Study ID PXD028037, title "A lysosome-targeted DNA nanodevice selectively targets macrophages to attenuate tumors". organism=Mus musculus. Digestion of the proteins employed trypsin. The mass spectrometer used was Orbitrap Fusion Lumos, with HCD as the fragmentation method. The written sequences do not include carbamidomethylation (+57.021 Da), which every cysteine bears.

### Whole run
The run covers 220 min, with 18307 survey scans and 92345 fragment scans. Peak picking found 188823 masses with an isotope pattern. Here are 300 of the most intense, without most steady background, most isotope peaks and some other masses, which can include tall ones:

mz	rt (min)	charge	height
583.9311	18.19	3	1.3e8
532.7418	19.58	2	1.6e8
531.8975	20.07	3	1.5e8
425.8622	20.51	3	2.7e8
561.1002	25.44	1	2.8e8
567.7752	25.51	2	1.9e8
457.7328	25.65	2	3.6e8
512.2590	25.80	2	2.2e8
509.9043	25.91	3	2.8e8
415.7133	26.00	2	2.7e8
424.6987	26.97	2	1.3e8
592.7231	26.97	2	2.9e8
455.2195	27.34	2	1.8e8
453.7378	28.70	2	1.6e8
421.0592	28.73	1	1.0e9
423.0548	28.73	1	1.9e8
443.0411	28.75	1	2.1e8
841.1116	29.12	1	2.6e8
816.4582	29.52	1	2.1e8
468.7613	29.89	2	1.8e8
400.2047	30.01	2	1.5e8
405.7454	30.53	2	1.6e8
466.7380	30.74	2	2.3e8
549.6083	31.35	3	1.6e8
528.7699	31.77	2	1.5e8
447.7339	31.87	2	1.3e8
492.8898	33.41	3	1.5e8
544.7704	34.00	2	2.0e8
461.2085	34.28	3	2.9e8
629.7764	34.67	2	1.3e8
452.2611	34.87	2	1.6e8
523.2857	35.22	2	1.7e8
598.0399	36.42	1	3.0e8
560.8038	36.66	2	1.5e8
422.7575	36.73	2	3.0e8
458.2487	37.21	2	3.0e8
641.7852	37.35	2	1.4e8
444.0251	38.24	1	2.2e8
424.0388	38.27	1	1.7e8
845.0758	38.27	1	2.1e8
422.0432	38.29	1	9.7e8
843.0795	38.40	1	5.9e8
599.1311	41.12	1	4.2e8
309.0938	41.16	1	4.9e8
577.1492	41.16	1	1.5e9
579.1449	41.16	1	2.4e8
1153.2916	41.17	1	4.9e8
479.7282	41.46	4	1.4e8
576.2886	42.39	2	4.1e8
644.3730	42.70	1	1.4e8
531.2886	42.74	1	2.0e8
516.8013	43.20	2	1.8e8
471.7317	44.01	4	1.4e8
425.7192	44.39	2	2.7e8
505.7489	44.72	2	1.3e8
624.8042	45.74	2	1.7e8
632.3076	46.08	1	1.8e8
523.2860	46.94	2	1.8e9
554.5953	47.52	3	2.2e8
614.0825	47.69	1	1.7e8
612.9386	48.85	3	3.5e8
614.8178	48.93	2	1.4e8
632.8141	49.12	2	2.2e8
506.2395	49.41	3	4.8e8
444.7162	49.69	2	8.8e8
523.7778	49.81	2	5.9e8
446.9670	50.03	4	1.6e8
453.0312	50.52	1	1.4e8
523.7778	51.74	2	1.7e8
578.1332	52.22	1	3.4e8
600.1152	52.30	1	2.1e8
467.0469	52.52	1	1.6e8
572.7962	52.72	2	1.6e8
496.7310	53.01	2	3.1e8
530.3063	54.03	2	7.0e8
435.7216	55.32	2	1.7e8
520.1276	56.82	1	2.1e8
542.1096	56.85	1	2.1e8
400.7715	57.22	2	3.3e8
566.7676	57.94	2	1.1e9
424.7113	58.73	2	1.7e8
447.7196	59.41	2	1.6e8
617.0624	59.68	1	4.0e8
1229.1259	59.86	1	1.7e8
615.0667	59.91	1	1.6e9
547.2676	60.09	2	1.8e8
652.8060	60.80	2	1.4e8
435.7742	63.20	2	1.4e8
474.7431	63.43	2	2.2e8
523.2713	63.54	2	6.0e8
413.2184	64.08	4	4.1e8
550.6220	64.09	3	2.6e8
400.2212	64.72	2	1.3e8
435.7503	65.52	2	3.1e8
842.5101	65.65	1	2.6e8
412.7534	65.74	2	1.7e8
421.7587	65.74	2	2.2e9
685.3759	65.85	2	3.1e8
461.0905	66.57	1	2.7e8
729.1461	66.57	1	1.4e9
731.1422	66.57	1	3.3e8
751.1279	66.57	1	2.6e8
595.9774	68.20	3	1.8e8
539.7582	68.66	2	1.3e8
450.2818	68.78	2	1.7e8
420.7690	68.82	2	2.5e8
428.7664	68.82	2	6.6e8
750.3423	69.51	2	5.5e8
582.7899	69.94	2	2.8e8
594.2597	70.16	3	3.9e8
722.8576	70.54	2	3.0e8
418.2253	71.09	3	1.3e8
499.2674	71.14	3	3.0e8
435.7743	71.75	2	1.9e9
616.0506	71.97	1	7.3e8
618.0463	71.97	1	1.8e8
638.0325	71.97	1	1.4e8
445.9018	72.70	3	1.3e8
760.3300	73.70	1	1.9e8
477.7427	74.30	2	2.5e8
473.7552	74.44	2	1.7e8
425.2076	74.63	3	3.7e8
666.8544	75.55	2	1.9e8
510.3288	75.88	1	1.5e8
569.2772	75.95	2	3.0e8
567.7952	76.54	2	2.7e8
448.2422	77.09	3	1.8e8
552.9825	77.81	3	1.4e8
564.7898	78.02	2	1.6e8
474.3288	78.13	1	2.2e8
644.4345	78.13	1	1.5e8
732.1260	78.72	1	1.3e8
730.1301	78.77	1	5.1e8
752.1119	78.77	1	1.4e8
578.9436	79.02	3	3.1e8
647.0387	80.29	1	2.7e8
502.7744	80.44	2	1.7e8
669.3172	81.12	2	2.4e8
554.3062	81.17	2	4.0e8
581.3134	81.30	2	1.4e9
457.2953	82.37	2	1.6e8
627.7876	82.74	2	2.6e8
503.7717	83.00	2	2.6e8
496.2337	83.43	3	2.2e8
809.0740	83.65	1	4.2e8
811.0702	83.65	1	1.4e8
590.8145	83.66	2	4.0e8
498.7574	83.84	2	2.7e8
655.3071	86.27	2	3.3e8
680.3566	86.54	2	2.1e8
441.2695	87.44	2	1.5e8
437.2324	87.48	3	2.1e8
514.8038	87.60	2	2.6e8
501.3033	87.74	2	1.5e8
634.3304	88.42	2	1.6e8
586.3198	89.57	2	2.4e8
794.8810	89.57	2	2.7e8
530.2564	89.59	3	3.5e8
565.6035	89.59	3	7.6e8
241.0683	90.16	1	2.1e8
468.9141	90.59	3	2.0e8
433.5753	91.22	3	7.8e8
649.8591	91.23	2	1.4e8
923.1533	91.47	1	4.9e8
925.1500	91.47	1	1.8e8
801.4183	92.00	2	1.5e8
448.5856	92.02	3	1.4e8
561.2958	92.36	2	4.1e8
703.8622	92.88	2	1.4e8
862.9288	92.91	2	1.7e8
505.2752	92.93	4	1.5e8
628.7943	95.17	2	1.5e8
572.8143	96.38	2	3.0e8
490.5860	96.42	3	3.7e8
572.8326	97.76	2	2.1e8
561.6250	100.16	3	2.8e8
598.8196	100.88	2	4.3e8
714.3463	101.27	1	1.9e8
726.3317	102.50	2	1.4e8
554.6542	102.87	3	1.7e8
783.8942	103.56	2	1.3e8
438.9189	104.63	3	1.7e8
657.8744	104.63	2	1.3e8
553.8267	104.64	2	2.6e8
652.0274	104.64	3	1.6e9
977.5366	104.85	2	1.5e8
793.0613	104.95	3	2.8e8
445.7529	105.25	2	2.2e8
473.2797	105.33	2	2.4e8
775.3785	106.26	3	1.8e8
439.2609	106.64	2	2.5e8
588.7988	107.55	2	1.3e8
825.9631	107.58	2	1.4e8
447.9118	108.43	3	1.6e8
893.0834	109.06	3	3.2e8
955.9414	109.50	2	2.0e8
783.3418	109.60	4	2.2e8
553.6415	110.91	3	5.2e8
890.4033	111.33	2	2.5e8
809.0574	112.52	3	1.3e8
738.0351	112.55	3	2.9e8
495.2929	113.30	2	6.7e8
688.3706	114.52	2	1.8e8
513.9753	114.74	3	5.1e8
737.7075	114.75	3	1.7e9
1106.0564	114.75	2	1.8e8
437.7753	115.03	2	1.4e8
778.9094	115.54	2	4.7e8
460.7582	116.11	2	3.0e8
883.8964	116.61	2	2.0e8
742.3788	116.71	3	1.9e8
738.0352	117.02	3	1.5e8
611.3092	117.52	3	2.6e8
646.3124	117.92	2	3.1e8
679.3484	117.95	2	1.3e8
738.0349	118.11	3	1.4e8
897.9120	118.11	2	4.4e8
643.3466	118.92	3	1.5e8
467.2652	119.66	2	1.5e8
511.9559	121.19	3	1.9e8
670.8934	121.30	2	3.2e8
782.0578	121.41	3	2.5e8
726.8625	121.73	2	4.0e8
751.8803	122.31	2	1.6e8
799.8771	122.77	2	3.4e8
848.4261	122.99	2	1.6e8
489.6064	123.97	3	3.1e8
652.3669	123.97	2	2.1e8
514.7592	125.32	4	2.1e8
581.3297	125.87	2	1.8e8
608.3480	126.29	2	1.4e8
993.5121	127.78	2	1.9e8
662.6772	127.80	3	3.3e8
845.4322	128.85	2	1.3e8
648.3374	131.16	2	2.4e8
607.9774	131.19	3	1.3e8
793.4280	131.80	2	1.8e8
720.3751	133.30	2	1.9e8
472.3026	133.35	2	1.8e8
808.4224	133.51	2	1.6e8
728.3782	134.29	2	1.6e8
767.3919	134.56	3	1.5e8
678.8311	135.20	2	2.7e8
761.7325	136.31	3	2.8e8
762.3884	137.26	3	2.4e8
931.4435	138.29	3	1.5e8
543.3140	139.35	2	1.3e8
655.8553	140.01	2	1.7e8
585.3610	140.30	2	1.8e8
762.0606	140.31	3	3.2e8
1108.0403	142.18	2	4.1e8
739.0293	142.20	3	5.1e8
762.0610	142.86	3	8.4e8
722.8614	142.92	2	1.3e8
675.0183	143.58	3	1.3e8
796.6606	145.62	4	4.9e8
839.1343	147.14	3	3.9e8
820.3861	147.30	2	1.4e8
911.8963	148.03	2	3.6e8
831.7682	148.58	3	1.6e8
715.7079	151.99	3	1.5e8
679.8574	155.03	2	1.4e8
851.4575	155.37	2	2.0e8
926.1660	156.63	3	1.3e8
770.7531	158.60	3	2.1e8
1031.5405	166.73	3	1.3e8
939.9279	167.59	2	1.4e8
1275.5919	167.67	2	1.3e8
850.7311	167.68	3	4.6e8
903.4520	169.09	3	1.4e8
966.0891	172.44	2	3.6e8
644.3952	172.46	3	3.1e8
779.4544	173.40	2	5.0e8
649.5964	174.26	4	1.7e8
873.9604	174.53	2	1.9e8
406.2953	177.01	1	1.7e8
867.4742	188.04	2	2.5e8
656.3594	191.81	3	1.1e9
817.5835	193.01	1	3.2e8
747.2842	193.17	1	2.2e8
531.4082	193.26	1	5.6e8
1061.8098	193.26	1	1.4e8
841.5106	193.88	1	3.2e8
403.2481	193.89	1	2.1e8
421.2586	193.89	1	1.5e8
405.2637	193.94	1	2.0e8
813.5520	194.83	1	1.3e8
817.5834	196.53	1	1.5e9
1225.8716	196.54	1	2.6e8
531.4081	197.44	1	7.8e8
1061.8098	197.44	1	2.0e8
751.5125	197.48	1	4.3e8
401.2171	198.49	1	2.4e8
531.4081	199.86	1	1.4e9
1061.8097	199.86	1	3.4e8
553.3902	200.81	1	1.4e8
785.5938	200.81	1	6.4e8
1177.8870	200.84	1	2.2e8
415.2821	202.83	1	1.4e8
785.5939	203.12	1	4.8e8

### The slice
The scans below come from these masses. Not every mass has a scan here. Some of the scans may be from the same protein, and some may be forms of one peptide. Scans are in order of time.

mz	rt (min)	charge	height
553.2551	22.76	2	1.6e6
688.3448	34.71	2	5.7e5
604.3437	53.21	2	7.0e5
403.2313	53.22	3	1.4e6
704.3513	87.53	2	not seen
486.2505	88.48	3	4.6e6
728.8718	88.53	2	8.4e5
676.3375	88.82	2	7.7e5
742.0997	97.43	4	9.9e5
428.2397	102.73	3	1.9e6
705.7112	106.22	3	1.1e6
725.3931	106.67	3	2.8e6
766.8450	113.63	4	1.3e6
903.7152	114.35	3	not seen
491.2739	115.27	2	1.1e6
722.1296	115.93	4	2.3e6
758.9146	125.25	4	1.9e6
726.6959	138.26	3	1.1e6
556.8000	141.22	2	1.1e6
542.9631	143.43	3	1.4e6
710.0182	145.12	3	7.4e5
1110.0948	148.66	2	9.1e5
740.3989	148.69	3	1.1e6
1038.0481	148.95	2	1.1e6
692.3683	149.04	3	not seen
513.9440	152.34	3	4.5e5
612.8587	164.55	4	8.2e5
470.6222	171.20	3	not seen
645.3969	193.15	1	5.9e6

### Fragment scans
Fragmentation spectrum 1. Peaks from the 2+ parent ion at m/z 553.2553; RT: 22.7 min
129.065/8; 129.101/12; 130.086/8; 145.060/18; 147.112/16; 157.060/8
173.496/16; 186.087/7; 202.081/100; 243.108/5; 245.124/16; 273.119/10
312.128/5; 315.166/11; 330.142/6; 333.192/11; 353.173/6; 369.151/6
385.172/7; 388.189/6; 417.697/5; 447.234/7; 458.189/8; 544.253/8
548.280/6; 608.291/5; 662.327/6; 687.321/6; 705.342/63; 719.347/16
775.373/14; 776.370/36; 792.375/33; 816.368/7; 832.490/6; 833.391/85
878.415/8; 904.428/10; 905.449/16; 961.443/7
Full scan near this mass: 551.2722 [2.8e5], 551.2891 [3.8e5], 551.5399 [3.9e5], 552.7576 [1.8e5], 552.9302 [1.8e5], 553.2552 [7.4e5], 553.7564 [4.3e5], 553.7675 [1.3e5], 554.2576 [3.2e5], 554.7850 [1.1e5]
Shortlist:
1. SGGAGGGNTNWK (very strong, 99%)
From: Replication protein A 70 kDa DNA-binding subunit (Rpa1, Q8VEE4)
Fragment matches: GA internal 129.07, y1-H2O 129.10, y1-NH3 130.09, b2 145.06, y1 147.11, GGA internal 186.09, b3 202.08, GGAG internal 243.11, a4 245.12, b4 273.12, b5-H2O 312.13, b5 330.14, y2 333.19, b6-H2O 369.15, y3 447.23, precursor-H2O++ 544.25, y4 548.28, y5 662.33, y6 719.35, y7 776.37, y8-NH3 816.37, y8 833.39, y9 904.43, y10 961.44

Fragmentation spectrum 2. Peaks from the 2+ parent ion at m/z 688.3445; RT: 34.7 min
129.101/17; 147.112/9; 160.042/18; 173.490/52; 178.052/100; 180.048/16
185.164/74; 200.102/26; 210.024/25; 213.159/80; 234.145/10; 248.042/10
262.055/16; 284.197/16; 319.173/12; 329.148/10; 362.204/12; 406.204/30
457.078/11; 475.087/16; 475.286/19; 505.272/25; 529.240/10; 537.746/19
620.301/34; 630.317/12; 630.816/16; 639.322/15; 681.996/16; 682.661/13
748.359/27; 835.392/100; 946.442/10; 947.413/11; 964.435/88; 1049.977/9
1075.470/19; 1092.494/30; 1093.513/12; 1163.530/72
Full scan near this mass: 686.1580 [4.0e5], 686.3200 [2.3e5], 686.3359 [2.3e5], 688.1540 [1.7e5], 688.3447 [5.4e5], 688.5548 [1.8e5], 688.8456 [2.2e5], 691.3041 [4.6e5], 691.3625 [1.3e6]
Shortlist:
1. VLAQESQDVSGSR (very strong, 99%)
From: Cyclin-dependent kinase inhibitor 1B (Cdkn1b, P46414)
Fragment matches: a2 185.16, AQ internal 200.10, b2 213.16, b3 284.20, y3 319.17, AQE internal 329.15, y4 406.20, y5 505.27, y10-H2O++ 537.75, y6 620.30, y7 748.36, y8 835.39, y9-NH3 947.41, y9 964.44, y10-NH3 1075.47, y10 1092.49, y11 1163.53

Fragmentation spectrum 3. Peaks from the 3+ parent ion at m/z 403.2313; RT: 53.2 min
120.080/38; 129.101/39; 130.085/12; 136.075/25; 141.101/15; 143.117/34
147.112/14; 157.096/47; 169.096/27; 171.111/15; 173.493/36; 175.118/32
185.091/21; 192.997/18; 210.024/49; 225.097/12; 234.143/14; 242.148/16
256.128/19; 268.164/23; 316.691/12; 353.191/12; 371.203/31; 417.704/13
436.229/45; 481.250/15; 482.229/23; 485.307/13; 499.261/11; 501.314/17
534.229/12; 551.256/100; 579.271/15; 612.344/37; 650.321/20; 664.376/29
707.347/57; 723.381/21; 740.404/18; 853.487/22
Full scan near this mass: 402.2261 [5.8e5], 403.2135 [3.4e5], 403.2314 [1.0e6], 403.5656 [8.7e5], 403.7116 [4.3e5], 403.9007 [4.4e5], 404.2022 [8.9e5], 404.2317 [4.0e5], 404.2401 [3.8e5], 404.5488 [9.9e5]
Shortlist:
1. SPAVLQLQHSK (very strong, 99%)
From: Phosphatidylinositol 3,4,5-trisphosphate 5-phosphatase 1 (Inpp5d, Q9ES52)
Fragment matches: y1-H2O 129.10, y1-NH3 130.09, y1 147.11, a2 157.10, b2 185.09, y2 234.14, b3 256.13, PAV internal 268.16, y3-H2O 353.19, y3 371.20, y4-H2O 481.25, y4-NH3 482.23, y4 499.26, y5 612.34, y6-NH3 723.38, y6 740.40, y7 853.49

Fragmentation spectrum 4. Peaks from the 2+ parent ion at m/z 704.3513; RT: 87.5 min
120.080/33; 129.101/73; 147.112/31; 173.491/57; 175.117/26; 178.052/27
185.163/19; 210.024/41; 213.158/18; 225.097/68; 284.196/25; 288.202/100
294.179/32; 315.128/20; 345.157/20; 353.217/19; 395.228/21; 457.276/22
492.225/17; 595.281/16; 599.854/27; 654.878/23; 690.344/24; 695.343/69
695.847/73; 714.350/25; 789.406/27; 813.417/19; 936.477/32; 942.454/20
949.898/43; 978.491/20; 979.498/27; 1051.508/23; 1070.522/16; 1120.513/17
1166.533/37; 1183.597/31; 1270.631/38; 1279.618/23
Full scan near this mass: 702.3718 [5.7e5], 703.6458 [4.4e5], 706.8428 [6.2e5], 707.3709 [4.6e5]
Shortlist:
1. HSLQEVTSMTFK (very strong, 99%)
From: Phosphatidylinositol 3,4,5-trisphosphate 5-phosphatase 1 (Inpp5d, Q9ES52)
Fragment matches: F immonium 120.08, y1-H2O 129.10, y1 147.11, b2 225.10, y2 294.18, y3 395.23, b5 595.28, precursor-H2O++ 695.34, precursor-H2O++ iso1 695.85, y6 714.35, y7 813.42, y8 942.45, y9 1070.52, y10 1183.60, y11 1270.63

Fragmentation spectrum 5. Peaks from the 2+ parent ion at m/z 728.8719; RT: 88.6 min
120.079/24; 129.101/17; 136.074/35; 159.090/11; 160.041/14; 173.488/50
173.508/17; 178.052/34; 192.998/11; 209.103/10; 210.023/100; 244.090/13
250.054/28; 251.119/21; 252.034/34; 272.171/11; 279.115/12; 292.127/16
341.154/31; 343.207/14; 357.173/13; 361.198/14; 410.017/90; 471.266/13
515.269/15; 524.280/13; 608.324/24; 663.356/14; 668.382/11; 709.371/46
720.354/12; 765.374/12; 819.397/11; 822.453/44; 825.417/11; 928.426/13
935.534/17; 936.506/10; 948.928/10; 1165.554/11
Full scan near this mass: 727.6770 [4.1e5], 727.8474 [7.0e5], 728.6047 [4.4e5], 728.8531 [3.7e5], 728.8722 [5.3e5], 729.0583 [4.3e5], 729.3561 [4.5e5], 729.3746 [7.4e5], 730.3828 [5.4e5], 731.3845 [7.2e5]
Shortlist:
1. MFNELLTHQAPR (very strong, 99%)
From: Hematopoietic prostaglandin D synthase (Hpgds, Q9JHF7)
Fragment matches: F immonium 120.08, a2 251.12, y2 272.17, b2 279.12, y3 343.21, NEL internal 357.17, y4 471.27, y9-NH3++ 524.28, y5 608.32, y6 709.37, precursor-NH3++ 720.35, y7 822.45, y8 935.53

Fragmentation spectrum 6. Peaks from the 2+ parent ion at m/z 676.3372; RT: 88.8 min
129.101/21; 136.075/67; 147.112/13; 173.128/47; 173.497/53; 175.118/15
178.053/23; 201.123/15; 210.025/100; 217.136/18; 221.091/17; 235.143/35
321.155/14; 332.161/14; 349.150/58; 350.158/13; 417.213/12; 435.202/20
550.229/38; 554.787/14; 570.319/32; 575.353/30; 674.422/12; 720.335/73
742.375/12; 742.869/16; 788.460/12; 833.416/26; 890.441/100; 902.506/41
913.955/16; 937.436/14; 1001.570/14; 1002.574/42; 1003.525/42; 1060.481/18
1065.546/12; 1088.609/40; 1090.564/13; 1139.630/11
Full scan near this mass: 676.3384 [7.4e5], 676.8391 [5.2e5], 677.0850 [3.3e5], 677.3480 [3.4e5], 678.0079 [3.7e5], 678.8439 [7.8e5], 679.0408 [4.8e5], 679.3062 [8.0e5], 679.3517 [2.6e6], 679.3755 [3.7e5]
Shortlist:
1. YGQLGLGIDCQK (very strong, 99%)
From: Probable E3 ubiquitin-protein ligase HERC4 (Herc4, Q6PAV2)
Fragment matches: y1-H2O 129.10, Y immonium 136.08, y1 147.11, b2 221.09, a3 321.16, b3 349.15, y7++ 417.21, y3 435.20, y4 550.23, y6 720.34, y7 833.42, y8 890.44, y9 1003.53, b10-NH3 1060.48
Probable co-eluting peptide: VYSVNNVSVITR/2 at m/z 675.87, with y1 175.12, y5 575.35, y6 674.42, y7 788.46, y8 902.51, y9 1001.57, y10 1088.61

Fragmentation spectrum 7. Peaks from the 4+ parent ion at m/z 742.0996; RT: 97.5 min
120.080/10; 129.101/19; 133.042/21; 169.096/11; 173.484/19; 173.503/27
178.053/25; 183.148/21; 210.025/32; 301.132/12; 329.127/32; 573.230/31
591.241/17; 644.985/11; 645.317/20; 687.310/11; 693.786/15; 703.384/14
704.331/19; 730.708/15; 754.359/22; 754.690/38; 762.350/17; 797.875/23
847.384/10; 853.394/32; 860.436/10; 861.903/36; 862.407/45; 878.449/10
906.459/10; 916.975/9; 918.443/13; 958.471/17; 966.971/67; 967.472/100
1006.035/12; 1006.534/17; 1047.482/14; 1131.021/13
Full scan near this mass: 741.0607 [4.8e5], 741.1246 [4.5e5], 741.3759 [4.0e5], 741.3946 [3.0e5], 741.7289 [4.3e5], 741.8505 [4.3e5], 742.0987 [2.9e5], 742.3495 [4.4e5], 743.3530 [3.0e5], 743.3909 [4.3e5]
Shortlist:
1. EEFNALPACPIQATCEAASKEENKEK picked at isotope +1 (strong, 90%)
From: Receptor-type tyrosine-protein phosphatase alpha (Ptpra, P18052)
Fragment matches: F immonium 120.08, y1-H2O 129.10, C(cam) immonium 133.04, PAC internal 329.13, b5-H2O 573.23, b5 591.24, y17+++ 644.99, y17+++ iso1 645.32, b6-NH3 687.31, b6 704.33, y20+++ 754.36, y20+++ iso1 754.69, y13++ 762.35, y14++ 797.88, y15-NH3++ 853.39, y15++ 861.90, y15++ iso1 862.41, y16++ 918.44, y17-NH3++ 958.47, y17++ 966.97, y17++ iso1 967.47, y20++ 1131.02

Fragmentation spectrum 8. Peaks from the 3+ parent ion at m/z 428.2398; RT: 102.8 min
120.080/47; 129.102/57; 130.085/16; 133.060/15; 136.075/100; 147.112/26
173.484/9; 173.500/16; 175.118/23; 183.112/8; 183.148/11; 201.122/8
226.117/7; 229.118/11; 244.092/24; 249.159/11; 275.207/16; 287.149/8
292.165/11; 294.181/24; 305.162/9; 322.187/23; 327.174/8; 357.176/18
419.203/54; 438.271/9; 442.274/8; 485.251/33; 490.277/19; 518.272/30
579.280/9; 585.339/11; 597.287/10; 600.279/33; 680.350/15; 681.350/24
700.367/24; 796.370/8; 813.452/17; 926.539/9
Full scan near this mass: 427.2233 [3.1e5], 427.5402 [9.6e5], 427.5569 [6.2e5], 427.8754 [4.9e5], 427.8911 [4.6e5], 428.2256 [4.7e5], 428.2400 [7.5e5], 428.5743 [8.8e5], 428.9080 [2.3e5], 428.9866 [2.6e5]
Shortlist:
1. LDQLIDFYKK (very strong, 99%)
From: Phosphatidylinositol 3,4,5-trisphosphate 5-phosphatase 1 (Inpp5d, Q9ES52)
Fragment matches: F immonium 120.08, y1-H2O 129.10, y1-NH3 130.09, Y immonium 136.08, y1 147.11, a2 201.12, b2 229.12, DQ internal 244.09, y2 275.21, YK internal 292.17, b3 357.18, y3 438.27, y4 585.34, b6-NH3 681.35, y5 700.37, y6 813.45, y7 926.54
Probable co-eluting peptide: FRDVYDYFR/3 at m/z 427.54, with y1 175.12, y2 322.19, b3 419.20, y3 485.25, b4 518.27, y4 600.28

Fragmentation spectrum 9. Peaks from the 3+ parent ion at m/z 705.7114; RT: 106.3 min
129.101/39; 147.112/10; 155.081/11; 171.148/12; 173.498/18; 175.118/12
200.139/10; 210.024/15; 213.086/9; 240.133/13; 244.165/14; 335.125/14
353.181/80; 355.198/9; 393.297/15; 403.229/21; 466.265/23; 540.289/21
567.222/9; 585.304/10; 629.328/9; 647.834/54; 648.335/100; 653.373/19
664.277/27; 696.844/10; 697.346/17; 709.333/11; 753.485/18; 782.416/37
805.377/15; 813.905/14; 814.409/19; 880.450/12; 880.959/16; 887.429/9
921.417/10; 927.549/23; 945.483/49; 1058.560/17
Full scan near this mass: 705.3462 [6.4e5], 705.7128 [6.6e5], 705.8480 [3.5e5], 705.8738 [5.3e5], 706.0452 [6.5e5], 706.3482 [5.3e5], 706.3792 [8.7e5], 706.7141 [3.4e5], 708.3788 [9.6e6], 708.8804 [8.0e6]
Shortlist:
1. KEPPPCPDPGISSPSIVLPK (strong, 90%)
From: Phosphatidylinositol 3,4,5-trisphosphate 5-phosphatase 1 (Inpp5d, Q9ES52)
Fragment matches: y1-H2O 129.10, y1 147.11, b2-H2O 240.13, y2 244.17, b3 355.20, b6 709.33, y7 753.49, y17++ 880.96, b8 921.42, y9 927.55

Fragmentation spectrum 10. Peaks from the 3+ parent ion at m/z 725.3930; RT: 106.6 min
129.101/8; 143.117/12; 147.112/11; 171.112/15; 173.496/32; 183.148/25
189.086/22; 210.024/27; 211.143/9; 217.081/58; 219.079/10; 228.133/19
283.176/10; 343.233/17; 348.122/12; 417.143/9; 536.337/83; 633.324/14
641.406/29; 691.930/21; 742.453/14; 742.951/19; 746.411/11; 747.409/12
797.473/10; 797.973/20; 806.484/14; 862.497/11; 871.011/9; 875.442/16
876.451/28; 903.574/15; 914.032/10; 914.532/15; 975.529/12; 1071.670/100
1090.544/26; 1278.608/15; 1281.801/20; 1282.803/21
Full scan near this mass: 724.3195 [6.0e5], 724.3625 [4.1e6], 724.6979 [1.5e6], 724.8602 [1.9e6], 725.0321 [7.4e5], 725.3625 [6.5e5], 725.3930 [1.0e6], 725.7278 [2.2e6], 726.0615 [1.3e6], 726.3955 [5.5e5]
Shortlist:
1. SEMSQQTTPIPAPRPPLPVK (very strong, 99%)
From: Phosphatidylinositol 3,4,5-trisphosphate 5-phosphatase 1 (Inpp5d, Q9ES52)
Fragment matches: y1-H2O 129.10, y1 147.11, PI-CO internal 183.15, a2 189.09, PI internal 211.14, b2 217.08, MS internal 219.08, y3 343.23, b3 348.12, b4-H2O 417.14, y10++ 536.34, y12++ 641.41, y13++ 691.93, y14++ 742.45, y14++ iso1 742.95, y15-H2O++ 797.47, y15-NH3++ 797.97, y15++ 806.48, y8 903.57, y17++ 914.03, y17++ iso1 914.53, y10 1071.67, y12 1281.80, y12 iso1 1282.80

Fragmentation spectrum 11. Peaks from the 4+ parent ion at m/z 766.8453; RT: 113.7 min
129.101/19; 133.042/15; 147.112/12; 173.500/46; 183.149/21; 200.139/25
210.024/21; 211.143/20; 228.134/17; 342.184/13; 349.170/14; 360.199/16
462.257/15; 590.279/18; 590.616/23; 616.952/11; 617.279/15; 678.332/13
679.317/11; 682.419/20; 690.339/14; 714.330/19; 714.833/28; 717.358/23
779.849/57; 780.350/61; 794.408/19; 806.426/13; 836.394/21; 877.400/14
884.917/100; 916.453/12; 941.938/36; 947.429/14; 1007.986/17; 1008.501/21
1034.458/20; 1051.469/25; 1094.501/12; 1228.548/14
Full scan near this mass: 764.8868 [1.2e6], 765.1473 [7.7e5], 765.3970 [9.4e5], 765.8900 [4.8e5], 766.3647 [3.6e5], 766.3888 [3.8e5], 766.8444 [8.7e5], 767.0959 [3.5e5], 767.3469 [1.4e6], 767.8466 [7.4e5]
Shortlist:
1. NLKETMCSSMNPIMAQCFDKSELSDK (very strong, 99%)
From: Unconventional myosin-Ic (Myo1c, Q9WTI7)
Fragment matches: y1-H2O 129.10, C(cam) immonium 133.04, y1 147.11, PI-CO internal 183.15, a2 200.14, PI internal 211.14, b2 228.13, PIM internal 342.18, y3 349.17, y4 462.26, y15+++ 590.28, y15+++ iso1 590.62, y6 678.33, y12++ 714.33, y12++ iso1 714.83, b6 717.36, y13++ 779.85, y13++ iso1 780.35, y7 806.43, y14++ 836.39, b7 877.40, y15++ 884.92, y16++ 941.94, b9 1051.47, y19++ 1094.50, y10 1228.55

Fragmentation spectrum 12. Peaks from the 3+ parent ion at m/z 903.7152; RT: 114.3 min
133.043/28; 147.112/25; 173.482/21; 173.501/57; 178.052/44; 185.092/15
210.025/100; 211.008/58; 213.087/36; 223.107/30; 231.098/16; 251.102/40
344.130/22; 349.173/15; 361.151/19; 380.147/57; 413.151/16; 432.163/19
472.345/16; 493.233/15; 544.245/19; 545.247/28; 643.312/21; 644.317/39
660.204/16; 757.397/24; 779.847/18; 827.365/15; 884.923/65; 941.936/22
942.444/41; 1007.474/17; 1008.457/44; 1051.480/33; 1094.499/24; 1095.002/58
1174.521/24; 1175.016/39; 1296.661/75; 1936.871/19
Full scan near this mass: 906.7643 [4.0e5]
Compared with scan 11, this peptide measures about 355.23 Da lighter. The peaks in common include that scan's y1, y3, y13++, y15++, y16++ and y19++.
Shortlist:
1. ETMCSSMNPIMAQCFDKSELSDK (strong, 90%)
From: Unconventional myosin-Ic (Myo1c, Q9WTI7)
Fragment matches: C(cam) immonium 133.04, y1 147.11, b2-H2O 213.09, b2 231.10, b3-H2O 344.13, y3 349.17, y13++ 779.85, y15++ 884.92, y16++ 941.94, y16++ iso1 942.44, y17++ 1007.47, y9-NH3 1051.48, y19++ 1094.50, y19++ iso1 1095.00, y20++ 1174.52, y20++ iso1 1175.02

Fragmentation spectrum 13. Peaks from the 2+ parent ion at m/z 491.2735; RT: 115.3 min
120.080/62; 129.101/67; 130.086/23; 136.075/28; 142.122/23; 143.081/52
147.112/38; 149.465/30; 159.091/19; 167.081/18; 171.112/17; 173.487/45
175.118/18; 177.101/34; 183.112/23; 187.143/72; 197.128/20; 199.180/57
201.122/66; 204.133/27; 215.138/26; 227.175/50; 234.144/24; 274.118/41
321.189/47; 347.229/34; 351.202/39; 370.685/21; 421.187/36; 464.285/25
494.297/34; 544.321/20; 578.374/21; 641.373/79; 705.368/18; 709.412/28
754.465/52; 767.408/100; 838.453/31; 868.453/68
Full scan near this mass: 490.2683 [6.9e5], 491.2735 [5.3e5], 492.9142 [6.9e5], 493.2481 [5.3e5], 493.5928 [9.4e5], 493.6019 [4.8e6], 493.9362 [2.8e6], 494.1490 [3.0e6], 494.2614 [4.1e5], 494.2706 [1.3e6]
Shortlist:
1. ITSWFLSK (very strong, 99%)
From: Phosphatidylinositol 3,4,5-trisphosphate 5-phosphatase 1 (Inpp5d, Q9ES52)
Fragment matches: F immonium 120.08, y1-H2O 129.10, y1-NH3 130.09, y1 147.11, W immonium 159.09, a2 187.14, b2-H2O 197.13, b2 215.14, y2 234.14, y3 347.23, SWF internal 421.19, y4 494.30, y6 767.41, y7 868.45

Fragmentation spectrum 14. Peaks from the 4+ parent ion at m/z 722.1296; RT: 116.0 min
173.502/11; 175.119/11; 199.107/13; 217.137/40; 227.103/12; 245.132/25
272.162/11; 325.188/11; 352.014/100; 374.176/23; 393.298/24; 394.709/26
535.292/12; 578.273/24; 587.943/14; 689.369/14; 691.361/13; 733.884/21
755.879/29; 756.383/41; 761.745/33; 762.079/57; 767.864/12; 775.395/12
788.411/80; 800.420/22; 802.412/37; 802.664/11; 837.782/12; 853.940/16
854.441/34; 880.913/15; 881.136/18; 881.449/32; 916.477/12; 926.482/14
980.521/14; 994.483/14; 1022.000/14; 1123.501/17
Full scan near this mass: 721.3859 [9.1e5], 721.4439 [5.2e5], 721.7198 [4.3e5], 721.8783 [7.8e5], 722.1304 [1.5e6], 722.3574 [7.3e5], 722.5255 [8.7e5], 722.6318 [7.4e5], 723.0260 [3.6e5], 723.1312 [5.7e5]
Shortlist: unknown

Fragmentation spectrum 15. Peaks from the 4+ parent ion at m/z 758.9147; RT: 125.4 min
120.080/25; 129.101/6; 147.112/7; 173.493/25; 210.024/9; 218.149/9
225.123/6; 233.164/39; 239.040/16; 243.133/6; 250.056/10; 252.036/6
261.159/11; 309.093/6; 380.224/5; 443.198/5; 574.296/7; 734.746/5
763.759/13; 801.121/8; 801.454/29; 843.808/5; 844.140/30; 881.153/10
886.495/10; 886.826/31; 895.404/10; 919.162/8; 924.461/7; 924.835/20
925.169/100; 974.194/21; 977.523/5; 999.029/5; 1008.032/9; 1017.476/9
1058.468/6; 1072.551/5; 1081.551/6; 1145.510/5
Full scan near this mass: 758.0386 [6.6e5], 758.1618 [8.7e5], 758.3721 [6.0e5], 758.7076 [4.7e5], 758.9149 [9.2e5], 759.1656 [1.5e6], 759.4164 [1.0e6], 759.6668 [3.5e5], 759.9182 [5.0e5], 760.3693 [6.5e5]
Shortlist:
1. LFDQQLSPGLRPRPQVPGEASPITMVAK (strong, 90%)
From: Phosphatidylinositol 3,4,5-trisphosphate 5-phosphatase 1 (Inpp5d, Q9ES52)
Fragment matches: F immonium 120.08, y1-H2O 129.10, y1 147.11, y2 218.15, a2 233.16, b2 261.16, y7++ 380.22, y23+++ 801.12, y24+++ 843.81, y25+++ 886.50, y26+++ 924.84, b10-H2O 1081.55

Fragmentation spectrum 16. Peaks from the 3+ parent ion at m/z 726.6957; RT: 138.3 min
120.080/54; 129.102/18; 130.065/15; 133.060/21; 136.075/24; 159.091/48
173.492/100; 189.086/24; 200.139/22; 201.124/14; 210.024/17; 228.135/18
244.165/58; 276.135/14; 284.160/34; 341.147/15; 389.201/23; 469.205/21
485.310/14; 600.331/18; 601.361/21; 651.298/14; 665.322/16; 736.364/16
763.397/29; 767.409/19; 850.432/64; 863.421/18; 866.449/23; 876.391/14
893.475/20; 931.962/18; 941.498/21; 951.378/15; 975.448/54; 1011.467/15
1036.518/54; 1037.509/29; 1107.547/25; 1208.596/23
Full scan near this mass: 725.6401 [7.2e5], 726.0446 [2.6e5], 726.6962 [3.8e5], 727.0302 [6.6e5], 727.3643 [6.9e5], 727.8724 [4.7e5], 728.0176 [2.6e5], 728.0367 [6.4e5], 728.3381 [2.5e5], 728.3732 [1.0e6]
Shortlist:
1. STLSPDQQLTAWSYDQLPK (very strong, 99%)
From: Phosphatidylinositol 3,4,5-trisphosphate 5-phosphatase 1 (Inpp5d, Q9ES52)
Fragment matches: y1-H2O 129.10, Y immonium 136.08, W immonium 159.09, b2 189.09, LS internal 201.12, y2 244.17, b3-H2O 284.16, PDQ internal 341.15, b4 389.20, PDQQ internal 469.21, y4 485.31, y5 600.33, y6 763.40, y7 850.43, y8 1036.52, y18-NH3++ 1037.51, y9 1107.55, y10 1208.60

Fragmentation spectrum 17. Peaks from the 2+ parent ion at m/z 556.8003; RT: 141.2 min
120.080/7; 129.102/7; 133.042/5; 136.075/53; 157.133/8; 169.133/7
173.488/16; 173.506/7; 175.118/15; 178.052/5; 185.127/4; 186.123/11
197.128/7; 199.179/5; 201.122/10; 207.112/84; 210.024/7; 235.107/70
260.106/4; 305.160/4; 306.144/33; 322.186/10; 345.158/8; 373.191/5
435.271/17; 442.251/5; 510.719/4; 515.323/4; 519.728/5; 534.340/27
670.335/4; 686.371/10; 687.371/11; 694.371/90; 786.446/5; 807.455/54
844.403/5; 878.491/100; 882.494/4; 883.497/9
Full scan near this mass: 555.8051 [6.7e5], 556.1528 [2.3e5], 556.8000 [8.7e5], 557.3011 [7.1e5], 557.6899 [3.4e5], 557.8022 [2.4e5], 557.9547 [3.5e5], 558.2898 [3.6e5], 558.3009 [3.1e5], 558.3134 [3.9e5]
Shortlist:
1. AYALCVLFR (very strong, 99%)
From: Phosphatidylinositol 3,4,5-trisphosphate 5-phosphatase 1 (Inpp5d, Q9ES52)
Fragment matches: F immonium 120.08, C(cam) immonium 133.04, Y immonium 136.08, AL-CO internal 157.13, y1 175.12, AL internal 185.13, a2 207.11, b2 235.11, CV internal 260.11, y2-NH3 305.16, b3 306.14, y2 322.19, ALC internal 345.16, LCV internal 373.19, y3 435.27, y4 534.34, y5 694.37, y6 807.46, y7 878.49

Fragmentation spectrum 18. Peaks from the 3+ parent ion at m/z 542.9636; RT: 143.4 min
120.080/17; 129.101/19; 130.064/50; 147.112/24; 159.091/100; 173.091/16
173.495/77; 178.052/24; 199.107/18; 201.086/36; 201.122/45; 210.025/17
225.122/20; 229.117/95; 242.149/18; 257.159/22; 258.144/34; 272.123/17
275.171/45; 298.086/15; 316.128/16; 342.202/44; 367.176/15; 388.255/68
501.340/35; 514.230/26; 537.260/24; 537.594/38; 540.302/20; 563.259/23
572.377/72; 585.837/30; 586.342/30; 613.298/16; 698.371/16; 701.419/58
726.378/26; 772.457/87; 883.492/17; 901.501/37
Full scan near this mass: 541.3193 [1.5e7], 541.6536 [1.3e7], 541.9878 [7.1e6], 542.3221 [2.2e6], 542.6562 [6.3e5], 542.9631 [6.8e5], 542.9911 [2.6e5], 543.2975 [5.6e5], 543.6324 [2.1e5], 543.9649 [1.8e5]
Shortlist:
1. VELPTWEAEAIIQK (very strong, 99%)
From: Phosphatidylinositol 3,4,5-trisphosphate 5-phosphatase 1 (Inpp5d, Q9ES52)
Fragment matches: y1-H2O 129.10, y1 147.11, W immonium 159.09, EA-CO internal 173.09, PT internal 199.11, EA internal 201.09, a2 201.12, b2 229.12, IQ internal 242.15, y2-H2O 257.16, y2-NH3 258.14, AEA internal 272.12, y2 275.17, WE internal 316.13, b3 342.20, y3 388.26, y4 501.34, PTWE internal 514.23, b5 540.30, y5 572.38, y6 701.42, b6 726.38, y7 772.46, y8-H2O 883.49, y8 901.50

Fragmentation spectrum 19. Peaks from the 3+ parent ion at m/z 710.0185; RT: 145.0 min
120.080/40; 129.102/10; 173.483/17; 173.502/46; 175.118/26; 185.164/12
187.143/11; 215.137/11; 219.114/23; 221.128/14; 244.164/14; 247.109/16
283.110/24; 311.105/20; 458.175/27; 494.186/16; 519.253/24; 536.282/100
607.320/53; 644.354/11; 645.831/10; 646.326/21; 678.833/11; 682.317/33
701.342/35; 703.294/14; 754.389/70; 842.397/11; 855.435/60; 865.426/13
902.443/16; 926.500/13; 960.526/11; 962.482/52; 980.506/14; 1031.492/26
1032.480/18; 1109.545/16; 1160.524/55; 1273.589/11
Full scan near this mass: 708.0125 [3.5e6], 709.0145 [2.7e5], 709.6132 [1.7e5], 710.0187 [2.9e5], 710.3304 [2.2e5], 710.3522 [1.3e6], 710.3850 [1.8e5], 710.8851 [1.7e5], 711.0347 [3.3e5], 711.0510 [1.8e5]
Shortlist:
1. VFLHFEEEEITFAPTYR (very strong, 99%)
From: Phosphatidylinositol 3,4,5-trisphosphate 5-phosphatase 1 (Inpp5d, Q9ES52)
Fragment matches: F immonium 120.08, y1 175.12, IT-CO internal 187.14, IT internal 215.14, FA internal 219.11, y4-NH3 519.25, y4 536.28, y5 607.32, b5 644.35, b11-H2O++ 678.83, y6 754.39, y7 855.44, b7 902.44, b8 1031.49, b9 1160.52

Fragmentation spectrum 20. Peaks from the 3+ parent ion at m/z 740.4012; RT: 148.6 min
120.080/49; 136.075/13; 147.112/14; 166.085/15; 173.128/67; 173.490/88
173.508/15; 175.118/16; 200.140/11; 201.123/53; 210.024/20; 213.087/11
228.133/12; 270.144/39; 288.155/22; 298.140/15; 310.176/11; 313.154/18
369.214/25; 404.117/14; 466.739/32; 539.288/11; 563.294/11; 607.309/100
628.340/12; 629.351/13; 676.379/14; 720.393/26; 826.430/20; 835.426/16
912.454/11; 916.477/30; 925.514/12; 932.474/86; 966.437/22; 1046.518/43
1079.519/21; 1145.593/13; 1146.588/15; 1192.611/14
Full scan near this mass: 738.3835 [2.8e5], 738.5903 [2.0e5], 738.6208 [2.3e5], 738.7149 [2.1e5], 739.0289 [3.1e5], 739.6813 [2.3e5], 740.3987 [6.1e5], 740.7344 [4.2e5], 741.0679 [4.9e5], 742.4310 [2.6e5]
Shortlist:
1. SLSVLSSSTVIVNPDIPEAYK (very strong, 99%)
From: Replication protein A 70 kDa DNA-binding subunit (Rpa1, Q8VEE4)
Fragment matches: Y immonium 136.08, y1 147.11, a2 173.13, b2 201.12, PD internal 213.09, b3-H2O 270.14, b3 288.16, PEA internal 298.14, y2 310.18, b4-H2O 369.21, y8++ 466.74, y5 607.31, y6 720.39, y7 835.43, y8 932.47, y9 1046.52, y10 1145.59, y10 iso1 1146.59

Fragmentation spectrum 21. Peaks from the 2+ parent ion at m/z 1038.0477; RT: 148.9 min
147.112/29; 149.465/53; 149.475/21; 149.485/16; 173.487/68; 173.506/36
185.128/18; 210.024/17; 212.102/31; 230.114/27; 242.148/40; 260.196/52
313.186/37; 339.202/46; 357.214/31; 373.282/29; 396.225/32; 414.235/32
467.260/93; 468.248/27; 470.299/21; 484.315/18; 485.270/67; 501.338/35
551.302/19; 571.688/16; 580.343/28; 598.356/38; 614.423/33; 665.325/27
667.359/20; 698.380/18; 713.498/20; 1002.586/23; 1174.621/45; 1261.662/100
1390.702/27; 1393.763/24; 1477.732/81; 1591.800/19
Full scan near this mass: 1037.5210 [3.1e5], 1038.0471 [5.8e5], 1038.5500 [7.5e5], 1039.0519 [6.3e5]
Shortlist:
1. ALQTALSESGDSSDVLQILK (very strong, 99%)
From: Tumor necrosis factor receptor type 1-associated DEATH domain protein (Tradd, Q3U0V2)
Fragment matches: y1 147.11, b2 185.13, QT-H2O internal 212.10, QT internal 230.11, LQ internal 242.15, y2 260.20, b3 313.19, y3 373.28, b4-H2O 396.23, b4 414.24, b5-H2O 467.26, b5-NH3 468.25, y4-NH3 484.32, b5 485.27, y4 501.34, b6-H2O 580.34, b6 598.36, y5 614.42, y6 713.50, y9 1002.59, y11 1174.62, y12 1261.66, y13 1390.70, y14 1477.73

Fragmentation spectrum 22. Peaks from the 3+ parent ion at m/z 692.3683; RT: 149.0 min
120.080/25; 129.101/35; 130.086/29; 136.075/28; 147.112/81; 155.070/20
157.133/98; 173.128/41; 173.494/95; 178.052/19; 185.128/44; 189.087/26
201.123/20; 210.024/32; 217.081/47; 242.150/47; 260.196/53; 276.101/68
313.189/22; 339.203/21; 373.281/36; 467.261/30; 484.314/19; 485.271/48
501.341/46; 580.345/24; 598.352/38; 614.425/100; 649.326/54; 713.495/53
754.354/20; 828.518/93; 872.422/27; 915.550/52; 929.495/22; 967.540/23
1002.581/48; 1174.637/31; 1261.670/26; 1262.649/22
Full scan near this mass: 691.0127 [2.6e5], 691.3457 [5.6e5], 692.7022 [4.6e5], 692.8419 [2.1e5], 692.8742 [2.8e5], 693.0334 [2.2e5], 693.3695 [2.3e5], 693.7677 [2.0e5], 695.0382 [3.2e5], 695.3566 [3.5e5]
The same neutral mass as scan 21, in a different charge state and at about the same time. Recurring here: scan 21's y2, y3, y4, y5, y6, y9, y11 and y12.
Shortlist:
1. ALQTALSESGDSSDVLQILK (very strong, 99%)
From: Tumor necrosis factor receptor type 1-associated DEATH domain protein (Tradd, Q3U0V2)
Fragment matches: y1-H2O 129.10, y1-NH3 130.09, y1 147.11, a2 157.13, LS-CO internal 173.13, b2 185.13, SE-CO internal 189.09, LS internal 201.12, SE internal 217.08, LQ internal 242.15, y2 260.20, b3 313.19, y3 373.28, b5-H2O 467.26, y4-NH3 484.31, b5 485.27, y4 501.34, b6-H2O 580.35, b6 598.35, y5 614.43, y6 713.50, y7 828.52, y8 915.55, y9 1002.58, y11 1174.64, y12 1261.67

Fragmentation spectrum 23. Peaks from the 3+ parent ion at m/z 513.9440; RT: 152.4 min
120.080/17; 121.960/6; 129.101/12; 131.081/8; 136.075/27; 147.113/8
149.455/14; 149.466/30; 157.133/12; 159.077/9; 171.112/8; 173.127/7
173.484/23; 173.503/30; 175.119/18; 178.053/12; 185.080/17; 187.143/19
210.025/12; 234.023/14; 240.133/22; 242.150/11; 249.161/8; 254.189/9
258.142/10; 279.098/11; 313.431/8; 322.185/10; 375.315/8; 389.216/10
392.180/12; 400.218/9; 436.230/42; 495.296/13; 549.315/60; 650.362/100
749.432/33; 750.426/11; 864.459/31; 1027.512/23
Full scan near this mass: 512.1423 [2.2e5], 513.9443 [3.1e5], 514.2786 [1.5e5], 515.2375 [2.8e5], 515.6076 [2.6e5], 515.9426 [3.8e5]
Shortlist:
1. GTVAAIYDVTLNFR (very strong, 99%)
From: 1-acyl-sn-glycerol-3-phosphate acyltransferase gamma (Agpat3, Q9D517)
Fragment matches: F immonium 120.08, a2 131.08, Y immonium 136.08, b2 159.08, VA internal 171.11, y1 175.12, b3-H2O 240.13, VAA internal 242.15, b3 258.14, YD internal 279.10, y2 322.19, IYD internal 392.18, b5 400.22, y3 436.23, b6-H2O 495.30, y4 549.32, y5 650.36, y6 749.43, y7 864.46, y8 1027.51

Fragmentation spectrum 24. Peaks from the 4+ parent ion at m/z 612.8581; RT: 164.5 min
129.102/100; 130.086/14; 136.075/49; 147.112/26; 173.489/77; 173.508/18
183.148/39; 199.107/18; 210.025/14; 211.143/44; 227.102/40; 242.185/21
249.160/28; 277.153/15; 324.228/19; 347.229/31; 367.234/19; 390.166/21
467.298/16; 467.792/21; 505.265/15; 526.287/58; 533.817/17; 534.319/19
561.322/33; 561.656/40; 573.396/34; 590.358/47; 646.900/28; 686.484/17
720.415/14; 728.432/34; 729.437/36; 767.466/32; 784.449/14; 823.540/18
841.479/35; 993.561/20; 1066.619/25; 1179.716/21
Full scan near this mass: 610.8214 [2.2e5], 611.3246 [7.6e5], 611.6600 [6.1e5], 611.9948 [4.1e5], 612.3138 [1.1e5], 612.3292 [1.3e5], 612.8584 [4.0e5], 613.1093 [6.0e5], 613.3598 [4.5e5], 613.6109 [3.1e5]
Shortlist:
1. LKPIISDPEYLLDQHILISIK (very strong, 99%)
From: Phosphatidylinositol 3,4,5-trisphosphate 5-phosphatase 1 (Inpp5d, Q9ES52)
Fragment matches: y1-H2O 129.10, y1-NH3 130.09, Y immonium 136.08, y1 147.11, PI-CO internal 183.15, PE-CO internal 199.11, PI internal 211.14, PE internal 227.10, b2 242.19, YL-CO internal 249.16, YL internal 277.15, PII internal 324.23, y3 347.23, PEY internal 390.17, y8-H2O++ 467.30, y8-NH3++ 467.79, YLLD internal 505.27, PIISD internal 526.29, y9++ 533.82, y9++ iso1 534.32, y14+++ 561.32, y14+++ iso1 561.66, y5 573.40, y10++ 590.36, y11++ 646.90, y6 686.48, y12++ 728.43, b7 767.47, y7 823.54, y14++ 841.48, b9 993.56, y9 1066.62, y10 1179.72

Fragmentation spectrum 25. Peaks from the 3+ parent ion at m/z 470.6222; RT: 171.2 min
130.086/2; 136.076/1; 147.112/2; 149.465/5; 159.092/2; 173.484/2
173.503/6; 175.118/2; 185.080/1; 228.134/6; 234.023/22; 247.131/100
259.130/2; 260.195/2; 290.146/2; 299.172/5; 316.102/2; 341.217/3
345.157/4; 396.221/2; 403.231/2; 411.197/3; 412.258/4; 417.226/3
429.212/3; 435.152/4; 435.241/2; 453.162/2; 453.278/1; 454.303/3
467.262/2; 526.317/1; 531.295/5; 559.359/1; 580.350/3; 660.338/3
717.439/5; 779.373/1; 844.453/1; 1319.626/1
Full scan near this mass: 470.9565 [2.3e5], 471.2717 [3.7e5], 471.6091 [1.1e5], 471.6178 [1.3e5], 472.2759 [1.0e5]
Shortlist:
1. VQAIPAISAWILK (strong, 90%)
From: Hematopoietic prostaglandin D synthase (Hpgds, Q9JHF7)
Fragment matches: y1-NH3 130.09, y1 147.11, W immonium 159.09, b2 228.13, y2 260.20, b3 299.17, b4 412.26, y4 559.36, b6 580.35, y6 717.44
Probable co-eluting peptide: LNIIIIAEGAIDR/3 at m/z 470.95, with y1 175.12, y2 290.15, b3 341.22, y3 403.23, b4 454.30, y8 844.45

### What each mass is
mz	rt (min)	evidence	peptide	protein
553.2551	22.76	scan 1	SGGAGGGNTNWK	Rpa1
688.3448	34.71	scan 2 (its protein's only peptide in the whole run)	VLAQESQDVSGSR	Cdkn1b (rests on one peptide)
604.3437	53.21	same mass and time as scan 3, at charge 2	SPAVLQLQHSK	Inpp5d
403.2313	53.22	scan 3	SPAVLQLQHSK	Inpp5d
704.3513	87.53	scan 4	HSLQEVTSMTFK	Inpp5d
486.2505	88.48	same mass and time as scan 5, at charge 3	MFNELLTHQAPR	Hpgds
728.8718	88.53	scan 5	MFNELLTHQAPR	Hpgds
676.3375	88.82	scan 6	YGQLGLGIDCQK	Herc4
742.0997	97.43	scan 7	EEFNALPACPIQATCEAASKEENKEK picked at isotope +1	Ptpra
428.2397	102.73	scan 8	LDQLIDFYKK	Inpp5d
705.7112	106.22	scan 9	KEPPPCPDPGISSPSIVLPK	Inpp5d
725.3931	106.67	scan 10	SEMSQQTTPIPAPRPPLPVK	Inpp5d
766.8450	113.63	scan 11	NLKETMCSSMNPIMAQCFDKSELSDK	Myo1c
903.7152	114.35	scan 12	ETMCSSMNPIMAQCFDKSELSDK	Myo1c
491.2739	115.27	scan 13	ITSWFLSK	Inpp5d
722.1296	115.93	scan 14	unassigned	-
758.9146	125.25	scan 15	LFDQQLSPGLRPRPQVPGEASPITMVAK	Inpp5d
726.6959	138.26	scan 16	STLSPDQQLTAWSYDQLPK	Inpp5d
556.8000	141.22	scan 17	AYALCVLFR	Inpp5d
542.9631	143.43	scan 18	VELPTWEAEAIIQK	Inpp5d
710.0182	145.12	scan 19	VFLHFEEEEITFAPTYR	Inpp5d
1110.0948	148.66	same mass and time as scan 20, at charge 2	SLSVLSSSTVIVNPDIPEAYK	Rpa1
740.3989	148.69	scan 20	SLSVLSSSTVIVNPDIPEAYK	Rpa1
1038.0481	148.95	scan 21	ALQTALSESGDSSDVLQILK	Tradd
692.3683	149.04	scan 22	ALQTALSESGDSSDVLQILK	Tradd
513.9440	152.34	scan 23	GTVAAIYDVTLNFR	Agpat3
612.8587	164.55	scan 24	LKPIISDPEYLLDQHILISIK	Inpp5d
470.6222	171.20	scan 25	VQAIPAISAWILK	Hpgds
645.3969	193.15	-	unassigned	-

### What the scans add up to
- Scans 1 and 20: 2 peptides of Replication protein A 70 kDa DNA-binding subunit (Rpa1, Q8VEE4). These scans cover residues 399-419 and 441-452 of its 623 residues.
- Scans 3, 4, 8, 9, 10, 13, 15, 16, 17, 18, 19 and 24: 12 peptides of Phosphatidylinositol 3,4,5-trisphosphate 5-phosphatase 1 (Inpp5d, Q9ES52). These scans cover residues 42-50, 82-91, 240-267, 425-432, 470-481, 595-608, 632-648, 790-810, 932-950, 1044-1063 and 1132-1162 of its 1191 residues.
- Scans 5 and 25: 2 peptides of Hematopoietic prostaglandin D synthase (Hpgds, Q9JHF7). These scans cover residues 115-126 and 181-193 of its 199 residues.
- Scans 11 and 12: 2 peptides of Unconventional myosin-Ic (Myo1c, Q9WTI7). These scans cover residues 569-594 of its 1063 residues.